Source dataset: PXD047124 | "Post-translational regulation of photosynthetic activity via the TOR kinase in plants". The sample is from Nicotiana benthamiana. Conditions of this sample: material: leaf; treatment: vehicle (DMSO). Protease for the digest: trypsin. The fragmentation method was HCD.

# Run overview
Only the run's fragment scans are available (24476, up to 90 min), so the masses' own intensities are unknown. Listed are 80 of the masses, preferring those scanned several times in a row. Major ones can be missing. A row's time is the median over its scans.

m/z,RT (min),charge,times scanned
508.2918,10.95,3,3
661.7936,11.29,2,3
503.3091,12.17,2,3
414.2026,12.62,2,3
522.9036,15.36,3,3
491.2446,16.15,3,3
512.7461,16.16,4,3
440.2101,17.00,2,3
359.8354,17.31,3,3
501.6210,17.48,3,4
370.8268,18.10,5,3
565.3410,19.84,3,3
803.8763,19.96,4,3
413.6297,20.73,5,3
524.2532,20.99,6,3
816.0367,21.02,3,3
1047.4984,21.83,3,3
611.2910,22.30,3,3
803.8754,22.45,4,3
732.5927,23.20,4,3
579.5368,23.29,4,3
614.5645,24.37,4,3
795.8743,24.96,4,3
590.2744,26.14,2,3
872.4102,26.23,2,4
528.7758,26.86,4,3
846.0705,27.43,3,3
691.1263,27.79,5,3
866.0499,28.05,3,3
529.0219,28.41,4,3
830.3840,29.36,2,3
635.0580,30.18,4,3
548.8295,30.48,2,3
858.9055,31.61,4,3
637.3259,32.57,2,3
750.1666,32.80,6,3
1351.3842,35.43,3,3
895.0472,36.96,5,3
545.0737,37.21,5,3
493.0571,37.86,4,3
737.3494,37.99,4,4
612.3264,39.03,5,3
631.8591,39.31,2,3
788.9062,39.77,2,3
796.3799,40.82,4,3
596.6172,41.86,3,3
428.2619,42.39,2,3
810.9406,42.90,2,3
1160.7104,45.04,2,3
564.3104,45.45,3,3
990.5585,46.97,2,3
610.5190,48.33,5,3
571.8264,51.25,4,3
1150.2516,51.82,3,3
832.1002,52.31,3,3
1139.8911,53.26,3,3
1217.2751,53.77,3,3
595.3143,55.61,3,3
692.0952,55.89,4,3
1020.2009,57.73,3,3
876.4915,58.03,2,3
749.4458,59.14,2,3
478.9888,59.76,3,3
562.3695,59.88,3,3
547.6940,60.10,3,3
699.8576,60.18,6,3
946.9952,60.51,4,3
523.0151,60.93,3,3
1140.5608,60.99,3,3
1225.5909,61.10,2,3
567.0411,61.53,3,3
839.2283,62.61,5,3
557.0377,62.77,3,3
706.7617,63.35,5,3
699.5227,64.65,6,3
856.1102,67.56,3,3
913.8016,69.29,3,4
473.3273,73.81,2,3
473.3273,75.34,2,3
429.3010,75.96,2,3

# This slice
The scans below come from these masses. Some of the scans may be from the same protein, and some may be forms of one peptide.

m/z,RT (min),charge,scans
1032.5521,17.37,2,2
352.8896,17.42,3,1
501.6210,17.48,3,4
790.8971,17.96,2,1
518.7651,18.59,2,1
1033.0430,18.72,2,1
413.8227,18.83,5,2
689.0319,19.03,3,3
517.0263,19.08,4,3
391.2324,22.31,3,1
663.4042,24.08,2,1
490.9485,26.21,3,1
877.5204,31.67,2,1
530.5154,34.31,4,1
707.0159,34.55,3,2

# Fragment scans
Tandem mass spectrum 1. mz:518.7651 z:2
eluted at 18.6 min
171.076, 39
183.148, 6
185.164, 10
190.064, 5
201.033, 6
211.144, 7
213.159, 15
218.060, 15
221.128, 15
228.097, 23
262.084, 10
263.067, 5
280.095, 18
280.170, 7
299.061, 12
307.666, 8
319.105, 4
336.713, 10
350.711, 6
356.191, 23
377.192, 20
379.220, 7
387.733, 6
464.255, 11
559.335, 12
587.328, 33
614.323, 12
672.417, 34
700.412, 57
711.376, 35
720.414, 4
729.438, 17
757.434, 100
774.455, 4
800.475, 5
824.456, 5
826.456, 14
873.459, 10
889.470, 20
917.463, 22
Peak labels:
280.095 y(2)
873.459 y(8)
377.192 b(3)
587.328 b(5)
700.412 b(6)
350.711 b(6)^2+
757.434 b(7)
379.220 b(7)^2+
917.463 b(8)
262.084 y(2)-H2O
319.105 y(3)-H2O
559.335 a(5)
672.417 a(6)
729.438 a(7)
889.470 a(8)
183.148 internal-PL-CO
190.064 internal-GC(+57.02)-CO
211.144 internal-PL
218.060 internal-GC(+57.02)
Leading candidate: YGRPLLGC(+57.02)T
Posterior probability: 99%
Protein: Ribulose bisphosphate carboxylase large chain (rbcL, Q3C1J4, Nicotiana sylvestris)

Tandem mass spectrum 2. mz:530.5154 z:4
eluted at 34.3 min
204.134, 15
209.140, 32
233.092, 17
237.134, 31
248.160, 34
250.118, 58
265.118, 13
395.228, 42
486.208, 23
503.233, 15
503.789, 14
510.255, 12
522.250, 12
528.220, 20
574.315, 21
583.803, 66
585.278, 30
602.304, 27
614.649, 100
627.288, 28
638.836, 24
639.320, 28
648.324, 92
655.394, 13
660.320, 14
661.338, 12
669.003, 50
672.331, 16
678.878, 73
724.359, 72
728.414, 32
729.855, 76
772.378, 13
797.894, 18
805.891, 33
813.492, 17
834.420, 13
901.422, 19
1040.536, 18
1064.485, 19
Peak labels:
248.160 y(2)
395.228 y(3)
510.255 y(4)
503.789 y(9)^2+
583.803 y(10)^2+
648.324 y(11)^2+
729.855 y(12)^2+
614.649 y(16)^3+
669.003 y(17)^3+
661.338 b(6)
639.320 y(11)-H2O^2+
250.118 a(2)
Leading candidate: NYGRAVYEC(+57.02)LRGGLDFTK
Posterior probability: 99%
Protein: Ribulose bisphosphate carboxylase large chain (rbcL, Q3C1J4, Nicotiana sylvestris)

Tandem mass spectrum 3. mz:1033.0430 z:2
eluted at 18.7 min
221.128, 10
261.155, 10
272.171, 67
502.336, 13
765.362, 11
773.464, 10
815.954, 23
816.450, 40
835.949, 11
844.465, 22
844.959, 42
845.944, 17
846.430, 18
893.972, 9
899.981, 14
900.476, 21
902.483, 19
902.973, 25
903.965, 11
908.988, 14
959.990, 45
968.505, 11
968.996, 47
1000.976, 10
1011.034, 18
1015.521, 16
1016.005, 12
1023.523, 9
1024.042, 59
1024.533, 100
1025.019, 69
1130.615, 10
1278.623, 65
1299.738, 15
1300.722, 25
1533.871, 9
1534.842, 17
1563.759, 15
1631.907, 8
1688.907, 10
Peak labels:
261.155 y(2)
502.336 y(4)
773.464 y(6)
1130.615 y(9)
1300.722 y(11)
1534.842 y(13)
1631.907 y(14)
816.450 y(14)^2+
1688.907 y(15)
844.959 y(15)^2+
908.988 y(16)^2+
765.362 b(7)
1563.759 b(14)
846.430 b(15)^2+
902.973 b(16)^2+
959.990 b(17)^2+
835.949 y(15)-H2O^2+
899.981 y(16)-H2O^2+
900.476 y(16)-NH3^2+
893.972 b(16)-H2O^2+
221.128 a(2)
1024.042 precursor-H2O^2+
1024.533 precursor-NH3^2+
Leading candidate: TFQGPPHGIQ(+0.98)VERDKLNK
Posterior probability: 95%
Protein: Ribulose bisphosphate carboxylase large chain (rbcL, Q3C1J4, Nicotiana sylvestris)

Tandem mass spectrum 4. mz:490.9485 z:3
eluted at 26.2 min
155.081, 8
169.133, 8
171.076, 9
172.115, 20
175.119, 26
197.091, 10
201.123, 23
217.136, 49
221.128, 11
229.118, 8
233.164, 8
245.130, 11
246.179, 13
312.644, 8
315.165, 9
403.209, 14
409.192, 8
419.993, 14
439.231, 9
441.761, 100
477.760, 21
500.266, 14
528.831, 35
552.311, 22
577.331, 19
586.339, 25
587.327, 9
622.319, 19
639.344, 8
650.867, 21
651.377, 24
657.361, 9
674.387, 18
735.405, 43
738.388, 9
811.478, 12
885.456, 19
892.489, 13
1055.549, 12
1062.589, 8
Peak labels:
246.179 y(2)
577.331 y(5)
674.387 y(6)
528.831 y(9)^2+
586.339 y(10)^2+
650.867 y(11)^2+
1062.589 b(9)
657.361 y(6)-NH3
Leading candidate: (+57.02)-LEDLRIPPAYVK
Posterior probability: 85%
Competing matches: another sequence or form (confidence 15%)
Protein: Ribulose bisphosphate carboxylase large chain (rbcL, Q3C1J4, Nicotiana sylvestris)

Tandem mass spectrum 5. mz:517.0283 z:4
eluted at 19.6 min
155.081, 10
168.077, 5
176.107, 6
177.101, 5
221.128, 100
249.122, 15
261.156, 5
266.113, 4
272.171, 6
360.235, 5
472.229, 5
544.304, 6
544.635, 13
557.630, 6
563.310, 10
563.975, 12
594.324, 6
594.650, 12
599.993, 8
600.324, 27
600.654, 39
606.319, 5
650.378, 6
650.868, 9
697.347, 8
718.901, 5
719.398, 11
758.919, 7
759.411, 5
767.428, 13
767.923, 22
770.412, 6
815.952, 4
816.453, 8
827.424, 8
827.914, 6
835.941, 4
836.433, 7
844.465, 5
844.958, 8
Peak labels:
261.156 y(2)
650.378 y(11)^2+
718.901 y(12)^2+
767.428 y(13)^2+
815.952 y(14)^2+
544.304 y(14)^3+
844.465 y(15)^2+
563.310 y(15)^3+
249.122 b(2)
758.919 y(13)-NH3^2+
221.128 a(2)
155.081 internal-GP
544.635 y(14)^3+ iso1
719.398 y(12)^2+ iso1
767.923 y(13)^2+ iso1
816.453 y(14)^2+ iso1
Leading candidate: TFQGPPHGIQVERDKLNK picked at isotope +1
Posterior probability: 55%
Competing matches: TFQGPPHGIQ(+0.98)VERDKLNK (confidence 15%); TFQ(+0.98)GPPHGIQVERDKLNK (confidence 10%); another sequence or form (confidence 20%)
Protein: Ribulose bisphosphate carboxylase large chain (rbcL, Q3C1J4, Nicotiana sylvestris), if the peptide is right

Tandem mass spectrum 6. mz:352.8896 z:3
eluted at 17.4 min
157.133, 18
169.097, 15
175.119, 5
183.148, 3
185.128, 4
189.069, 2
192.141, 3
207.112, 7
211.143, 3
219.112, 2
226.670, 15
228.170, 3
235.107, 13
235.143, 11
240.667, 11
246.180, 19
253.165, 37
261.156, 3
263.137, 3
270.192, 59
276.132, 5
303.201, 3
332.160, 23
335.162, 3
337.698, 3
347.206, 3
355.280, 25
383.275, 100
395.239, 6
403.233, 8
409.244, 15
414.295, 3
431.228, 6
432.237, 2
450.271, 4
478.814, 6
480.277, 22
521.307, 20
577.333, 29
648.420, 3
Relative to scan 4, the neutral mass is about 414.18 Da lighter. The peaks in common include scan 4's y(2) and y(5). Moved by the same mass: that scan's b(9) to 648.420 (b(6) here).
Peak labels:
246.180 y(2)
409.244 y(3)
480.277 y(4)
577.333 y(5)
337.698 y(6)^2+
270.192 b(2)
383.275 b(3)
192.141 b(3)^2+
240.667 b(4)^2+
648.420 b(6)
228.170 y(2)-H2O
253.165 b(2)-NH3
355.280 a(3)
169.097 internal-PA
183.148 internal-IP-CO
207.112 internal-AY-CO
211.143 internal-IP
235.107 internal-AY
235.143 internal-YV-CO
263.137 internal-YV
332.160 internal-PAY
431.228 internal-PAYV
Leading candidate: LRIPPAYVK
Posterior probability: 99%
Protein: Ribulose bisphosphate carboxylase large chain (rbcL, Q3C1J4, Nicotiana sylvestris)

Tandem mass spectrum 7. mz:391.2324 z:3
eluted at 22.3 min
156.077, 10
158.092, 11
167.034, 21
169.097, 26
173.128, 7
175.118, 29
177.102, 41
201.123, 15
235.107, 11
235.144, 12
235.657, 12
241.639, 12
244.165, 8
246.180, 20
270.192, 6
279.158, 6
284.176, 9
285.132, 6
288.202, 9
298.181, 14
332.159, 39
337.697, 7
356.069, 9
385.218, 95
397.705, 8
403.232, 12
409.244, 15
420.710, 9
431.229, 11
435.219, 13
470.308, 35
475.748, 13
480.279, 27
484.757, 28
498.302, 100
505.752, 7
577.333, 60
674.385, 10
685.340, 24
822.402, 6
Compared with scan 6, this peptide measures about 115.03 Da heavier. Shared peaks include that scan's y(2), y(3), y(4), y(5) and y(6)^2+. Moved by the same mass, divided by the ion's charge: scan 6's b(2) to 385.218 (b(3) here), b(3) to 498.302 (b(4) here), b(4)^2+ to 298.181 (b(5)^2+ here).
Peak labels:
246.180 y(2)
409.244 y(3)
480.279 y(4)
577.333 y(5)
674.385 y(6)
337.697 y(6)^2+
385.218 b(3)
498.302 b(4)
298.181 b(5)^2+
201.123 a(2)
470.308 a(4)
169.097 internal-PA
235.107 internal-AY
270.192 internal-LR
332.159 internal-PAY
431.229 internal-PAYV
Leading candidate: DLRIPPAYVK
Posterior probability: 99%
Protein: Ribulose bisphosphate carboxylase large chain (rbcL, Q3C1J4, Nicotiana sylvestris)

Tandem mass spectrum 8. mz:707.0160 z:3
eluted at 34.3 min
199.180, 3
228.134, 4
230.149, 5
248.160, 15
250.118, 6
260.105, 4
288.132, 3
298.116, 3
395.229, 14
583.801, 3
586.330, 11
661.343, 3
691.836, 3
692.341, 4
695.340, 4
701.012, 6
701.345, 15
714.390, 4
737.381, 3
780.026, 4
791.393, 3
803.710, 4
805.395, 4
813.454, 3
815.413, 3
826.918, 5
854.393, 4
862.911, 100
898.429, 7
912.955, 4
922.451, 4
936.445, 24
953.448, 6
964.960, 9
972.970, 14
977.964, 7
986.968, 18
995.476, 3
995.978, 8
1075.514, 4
Same neutral mass as scan 2, at another charge and at about the same time. Shared peaks include scan 2's b(6), y(2), y(3) and y(10)^2+.
Peak labels:
248.160 y(2)
395.229 y(3)
737.381 y(7)
583.801 y(10)^2+
661.343 b(6)
953.448 b(8)
691.836 b(11)^2+
805.395 b(14)^2+
862.911 b(15)^2+
936.445 b(16)^2+
986.968 b(17)^2+
230.149 y(2)-H2O
912.955 y(16)-NH3^2+
260.105 b(2)-H2O
854.393 b(15)-NH3^2+
977.964 b(17)-H2O^2+
250.118 a(2)
701.012 precursor-H2O^3+
701.345 precursor-NH3^3+
228.134 internal-GGL
692.341 b(11)^2+ iso1
Leading candidate: NYGRAVYEC(+57.02)LRGGLDFTK
Posterior probability: 90%
Protein: Ribulose bisphosphate carboxylase large chain (rbcL, Q3C1J4, Nicotiana sylvestris)

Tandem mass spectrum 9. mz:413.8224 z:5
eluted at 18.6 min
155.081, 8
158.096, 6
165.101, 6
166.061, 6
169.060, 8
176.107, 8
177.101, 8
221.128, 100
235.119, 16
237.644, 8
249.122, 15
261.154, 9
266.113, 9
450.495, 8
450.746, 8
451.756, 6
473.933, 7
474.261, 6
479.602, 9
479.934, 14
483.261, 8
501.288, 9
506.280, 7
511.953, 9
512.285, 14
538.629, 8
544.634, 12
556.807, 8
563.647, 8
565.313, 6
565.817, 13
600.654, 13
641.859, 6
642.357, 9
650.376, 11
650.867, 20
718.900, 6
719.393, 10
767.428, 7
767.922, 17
Peak labels:
261.154 y(2)
451.756 y(7)^2+
501.288 y(8)^2+
565.817 y(9)^2+
650.867 y(11)^2+
719.393 y(12)^2+
479.934 y(12)^3+
767.922 y(13)^2+
512.285 y(13)^3+
544.634 y(14)^3+
563.647 y(15)^3+
249.122 b(2)
556.807 y(9)-H2O^2+
641.859 y(11)-H2O^2+
642.357 y(11)-NH3^2+
221.128 a(2)
155.081 internal-GP
235.119 internal-PH
Leading candidate: TFQGPPHGIQ(+0.98)VERDKLNK
Posterior probability: 90%
Competing matches: TFQ(+0.98)GPPHGIQVERDKLNK (confidence 5%)
Too few site-determining ions to place the modification firmly.
Protein: Ribulose bisphosphate carboxylase large chain (rbcL, Q3C1J4, Nicotiana sylvestris)

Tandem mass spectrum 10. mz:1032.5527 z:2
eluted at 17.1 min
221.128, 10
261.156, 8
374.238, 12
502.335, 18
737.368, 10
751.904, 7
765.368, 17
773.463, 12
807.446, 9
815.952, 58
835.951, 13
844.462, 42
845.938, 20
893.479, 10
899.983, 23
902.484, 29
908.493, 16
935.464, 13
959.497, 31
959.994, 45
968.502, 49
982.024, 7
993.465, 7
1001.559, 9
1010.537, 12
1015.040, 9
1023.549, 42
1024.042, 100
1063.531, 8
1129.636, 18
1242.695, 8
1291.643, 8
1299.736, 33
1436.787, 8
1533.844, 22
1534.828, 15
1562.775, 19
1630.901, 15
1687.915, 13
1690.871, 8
Relative to scan 3, this peptide measures about 0.98 Da lighter. Recurring here: that scan's b(7), y(2), y(4) and y(6). Moved by the same mass, divided by the ion's charge: that scan's b(14) to 1562.775, b(15)^2+ to 845.938, b(16)^2+ to 902.484, b(17)^2+ to 959.497, y(9) to 1129.636.
Peak labels:
261.156 y(2)
374.238 y(3)
502.335 y(4)
773.463 y(6)
1001.559 y(8)
1129.636 y(9)
1299.736 y(11)
1436.787 y(12)
1533.844 y(13)
1630.901 y(14)
815.952 y(14)^2+
1687.915 y(15)
844.462 y(15)^2+
908.493 y(16)^2+
982.024 y(17)^2+
765.368 b(7)
935.464 b(9)
1063.531 b(10)
1291.643 b(12)
1562.775 b(14)
1690.871 b(15)
845.938 b(15)^2+
902.484 b(16)^2+
959.497 b(17)^2+
807.446 y(14)-NH3^2+
835.951 y(15)-NH3^2+
899.983 y(16)-NH3^2+
893.479 b(16)-H2O^2+
221.128 a(2)
737.368 a(7)
1023.549 precursor-H2O^2+
1024.042 precursor-NH3^2+
959.994 b(17)^2+ iso1
Leading candidate: TFQGPPHGIQVERDKLNK
Posterior probability: 99%
Protein: Ribulose bisphosphate carboxylase large chain (rbcL, Q3C1J4, Nicotiana sylvestris)

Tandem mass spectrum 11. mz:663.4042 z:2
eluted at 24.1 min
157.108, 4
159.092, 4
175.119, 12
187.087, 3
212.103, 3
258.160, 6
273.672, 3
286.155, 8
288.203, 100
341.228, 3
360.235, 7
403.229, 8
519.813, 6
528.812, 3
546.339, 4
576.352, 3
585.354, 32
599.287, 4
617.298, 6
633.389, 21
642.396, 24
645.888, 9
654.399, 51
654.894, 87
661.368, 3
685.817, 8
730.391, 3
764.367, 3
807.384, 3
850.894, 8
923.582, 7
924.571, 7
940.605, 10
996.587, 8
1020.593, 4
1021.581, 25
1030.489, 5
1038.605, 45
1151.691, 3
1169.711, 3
Peak labels:
175.119 y(1)
288.203 y(2)
403.229 y(3)
341.228 b(3)
923.582 b(8)
1038.605 b(9)
519.813 b(9)^2+
1151.691 b(10)
576.352 b(10)^2+
157.108 y(1)-H2O
1020.593 b(9)-H2O
1021.581 b(9)-NH3
654.399 precursor-H2O^2+
654.894 precursor-NH3^2+
Leading candidate: ALRALRLEDLR
Posterior probability: 90%
Protein: Ribulose bisphosphate carboxylase large chain (rbcL, Q3C1J4, Nicotiana sylvestris)

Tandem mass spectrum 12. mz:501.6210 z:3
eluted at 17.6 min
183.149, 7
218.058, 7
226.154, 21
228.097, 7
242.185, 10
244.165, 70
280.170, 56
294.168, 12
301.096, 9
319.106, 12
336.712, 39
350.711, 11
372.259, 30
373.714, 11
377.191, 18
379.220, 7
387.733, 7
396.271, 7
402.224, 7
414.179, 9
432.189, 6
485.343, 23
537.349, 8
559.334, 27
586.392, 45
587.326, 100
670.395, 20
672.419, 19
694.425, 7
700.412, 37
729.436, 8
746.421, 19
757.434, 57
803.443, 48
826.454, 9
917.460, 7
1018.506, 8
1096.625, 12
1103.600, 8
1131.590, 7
Compared with scan 1, this peptide measures about 466.33 Da heavier. Shared peaks include scan 1's b(3), b(5), b(6), b(6)^2+, b(7), b(7)^2+ and b(8). Shifted by that mass: that scan's y(2) to 746.421 (y(6) here).
Peak labels:
244.165 y(2)
372.259 y(3)
485.343 y(4)
586.392 y(5)
746.421 y(6)
373.714 y(6)^2+
803.443 y(7)
402.224 y(7)^2+
670.395 y(12)^2+
377.191 b(3)
587.326 b(5)
294.168 b(5)^2+
700.412 b(6)
350.711 b(6)^2+
757.434 b(7)
379.220 b(7)^2+
917.460 b(8)
1018.506 b(9)
1131.590 b(10)
226.154 y(2)-H2O
559.334 a(5)
672.419 a(6)
729.436 a(7)
1103.600 a(10)
218.058 internal-GC(+57.02)
242.185 internal-IK
301.096 internal-GC(+57.02)T-H2O
319.106 internal-GC(+57.02)T
432.189 internal-LGC(+57.02)T
Leading candidate: YGRPLLGC(+57.02)TIKPK
Posterior probability: 99%
Protein: Ribulose bisphosphate carboxylase large chain (rbcL, Q3C1J4, Nicotiana sylvestris)

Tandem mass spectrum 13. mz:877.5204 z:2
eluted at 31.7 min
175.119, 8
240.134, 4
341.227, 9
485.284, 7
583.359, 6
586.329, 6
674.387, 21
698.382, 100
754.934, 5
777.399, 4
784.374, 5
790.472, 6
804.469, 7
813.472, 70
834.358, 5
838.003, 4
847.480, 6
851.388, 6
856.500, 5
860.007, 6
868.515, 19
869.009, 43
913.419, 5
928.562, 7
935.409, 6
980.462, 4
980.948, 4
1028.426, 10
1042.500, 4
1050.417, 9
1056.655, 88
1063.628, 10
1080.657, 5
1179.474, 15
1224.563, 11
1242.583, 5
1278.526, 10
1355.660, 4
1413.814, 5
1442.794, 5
Peak labels:
674.387 y(6)
1056.655 y(9)
1413.814 y(12)
341.227 b(3)
583.359 b(5)
698.382 b(6)
1080.657 b(9)
754.934 b(13)^2+
804.469 b(14)^2+
1063.628 b(9)-NH3
868.515 precursor-H2O^2+
869.009 precursor-NH3^2+
Leading candidate: ALRLEDLRIPPAYVK
Posterior probability: 90%
Protein: Ribulose bisphosphate carboxylase large chain (rbcL, Q3C1J4, Nicotiana sylvestris)

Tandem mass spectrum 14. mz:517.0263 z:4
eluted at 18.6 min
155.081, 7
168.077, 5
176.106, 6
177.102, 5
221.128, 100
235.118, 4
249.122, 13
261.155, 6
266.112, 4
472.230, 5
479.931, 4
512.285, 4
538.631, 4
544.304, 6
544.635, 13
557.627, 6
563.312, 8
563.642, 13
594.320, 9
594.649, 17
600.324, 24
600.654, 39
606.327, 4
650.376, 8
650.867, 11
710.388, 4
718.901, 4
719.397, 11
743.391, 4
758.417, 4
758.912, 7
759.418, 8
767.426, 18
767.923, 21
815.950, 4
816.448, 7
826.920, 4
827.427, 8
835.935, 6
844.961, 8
The same neutral mass as scan 9, at another charge and at about the same time. The peaks in common include scan 9's y(2), y(11)^2+, y(12)^2+, y(12)^3+, y(13)^2+, y(13)^3+, y(14)^3+ and y(15)^3+.
Peak labels:
261.155 y(2)
650.867 y(11)^2+
719.397 y(12)^2+
479.931 y(12)^3+
767.923 y(13)^2+
512.285 y(13)^3+
816.448 y(14)^2+
544.635 y(14)^3+
844.961 y(15)^2+
563.642 y(15)^3+
606.327 y(16)^3+
249.122 b(2)
710.388 y(12)-H2O^2+
758.912 y(13)-H2O^2+
759.418 y(13)-NH3^2+
221.128 a(2)
155.081 internal-GP
235.118 internal-PH
Leading candidate: TFQGPPHGIQ(+0.98)VERDKLNK
Posterior probability: 65%
Competing matches: TFQGPPHGIQVERDKLN(+0.98)K (confidence 5%); another sequence or form (confidence 30%)
Too few site-determining ions to place the modification firmly.
Protein: Ribulose bisphosphate carboxylase large chain (rbcL, Q3C1J4, Nicotiana sylvestris), if the peptide is right

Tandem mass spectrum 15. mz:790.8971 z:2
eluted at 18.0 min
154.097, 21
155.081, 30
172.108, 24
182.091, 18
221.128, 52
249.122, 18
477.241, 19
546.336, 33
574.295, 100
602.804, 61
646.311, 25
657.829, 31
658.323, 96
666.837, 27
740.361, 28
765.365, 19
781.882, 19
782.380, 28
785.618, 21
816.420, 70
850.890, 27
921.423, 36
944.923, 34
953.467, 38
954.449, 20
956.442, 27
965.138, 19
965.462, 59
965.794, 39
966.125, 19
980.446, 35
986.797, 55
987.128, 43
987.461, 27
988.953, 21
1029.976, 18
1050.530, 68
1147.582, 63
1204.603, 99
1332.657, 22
Compared with scan 10, this peptide measures about 483.31 Da lighter. Recurring here: that scan's b(7). Moved by the same mass: scan 10's y(9) to 646.311 (y(5) here), y(11) to 816.420 (y(7) here), y(12) to 953.467 (y(8) here), y(13) to 1050.530 (y(9) here), y(14) to 1147.582 (y(10) here).
Peak labels:
646.311 y(5)
816.420 y(7)
953.467 y(8)
477.241 y(8)^2+
1050.530 y(9)
1147.582 y(10)
574.295 y(10)^2+
1204.603 y(11)
602.804 y(11)^2+
1332.657 y(12)
666.837 y(12)^2+
740.361 y(13)^2+
249.122 b(2)
765.365 b(7)
657.829 y(12)-H2O^2+
658.323 y(12)-NH3^2+
221.128 a(2)
781.882 precursor-H2O^2+
782.380 precursor-NH3^2+
155.081 internal-GP
Leading candidate: TFQGPPHGIQVERD
Posterior probability: 99%
Protein: Ribulose bisphosphate carboxylase large chain (rbcL, Q3C1J4, Nicotiana sylvestris)

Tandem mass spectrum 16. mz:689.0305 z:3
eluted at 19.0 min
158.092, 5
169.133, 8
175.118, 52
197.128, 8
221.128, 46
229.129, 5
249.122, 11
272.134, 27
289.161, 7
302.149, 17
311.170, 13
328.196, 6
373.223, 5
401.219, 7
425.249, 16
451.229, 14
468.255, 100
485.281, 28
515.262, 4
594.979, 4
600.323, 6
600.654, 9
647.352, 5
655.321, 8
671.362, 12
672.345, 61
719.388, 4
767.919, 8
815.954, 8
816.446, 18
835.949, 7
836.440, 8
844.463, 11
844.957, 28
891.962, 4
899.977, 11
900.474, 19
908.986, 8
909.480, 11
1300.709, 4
The same neutral mass as scan 3, in a different charge state and at about the same time. Shared peaks include scan 3's y(11), y(14)^2+, y(15)^2+ and y(16)^2+.
Peak labels:
1300.709 y(11)
719.388 y(12)^2+
767.919 y(13)^2+
816.446 y(14)^2+
844.957 y(15)^2+
908.986 y(16)^2+
249.122 b(2)
835.949 y(15)-H2O^2+
836.440 y(15)-NH3^2+
899.977 y(16)-H2O^2+
900.474 y(16)-NH3^2+
221.128 a(2)
909.480 y(16)^2+ iso1
Leading candidate: TFQGPPHGIQ(+0.98)VERDKLNK
Posterior probability: 60%
Competing matches: TFQGPPHGIQVERDKLN(+0.98)K (confidence 20%); another sequence or form (confidence 20%)
Too few site-determining ions to place the modification firmly.
Protein: Ribulose bisphosphate carboxylase large chain (rbcL, Q3C1J4, Nicotiana sylvestris), if the peptide is right

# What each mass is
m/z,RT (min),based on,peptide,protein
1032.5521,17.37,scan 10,TFQGPPHGIQVERDKLNK,rbcL
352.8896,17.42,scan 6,LRIPPAYVK,rbcL
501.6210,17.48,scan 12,YGRPLLGC(+57.02)TIKPK,rbcL
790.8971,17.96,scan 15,TFQGPPHGIQVERD,rbcL
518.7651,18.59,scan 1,YGRPLLGC(+57.02)T,rbcL
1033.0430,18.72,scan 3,TFQGPPHGIQ(+0.98)VERDKLNK,rbcL
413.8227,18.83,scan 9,TFQGPPHGIQ(+0.98)VERDKLNK (site uncertain),rbcL
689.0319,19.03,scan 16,TFQGPPHGIQ(+0.98)VERDKLNK (uncertain),"rbcL, if the peptide is right"
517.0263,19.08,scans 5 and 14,TFQGPPHGIQ(+0.98)VERDKLNK (uncertain),"rbcL, if the peptide is right"
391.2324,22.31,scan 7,DLRIPPAYVK,rbcL
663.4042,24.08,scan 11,ALRALRLEDLR,rbcL
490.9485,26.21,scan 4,(+57.02)-LEDLRIPPAYVK,rbcL
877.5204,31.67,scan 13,ALRLEDLRIPPAYVK,rbcL
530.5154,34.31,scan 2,NYGRAVYEC(+57.02)LRGGLDFTK,rbcL
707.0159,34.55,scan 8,NYGRAVYEC(+57.02)LRGGLDFTK,rbcL

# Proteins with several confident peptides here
- Scans 1, 2, 3, 4, 6, 7, 8, 9, 10, 11, 12, 13 and 15: 10 peptides of Ribulose bisphosphate carboxylase large chain (rbcL, Q3C1J4, Nicotiana sylvestris). These scans cover residues 129-177 and 184-201 of its 477 residues. Scans 5, 14 and 16 may belong here too.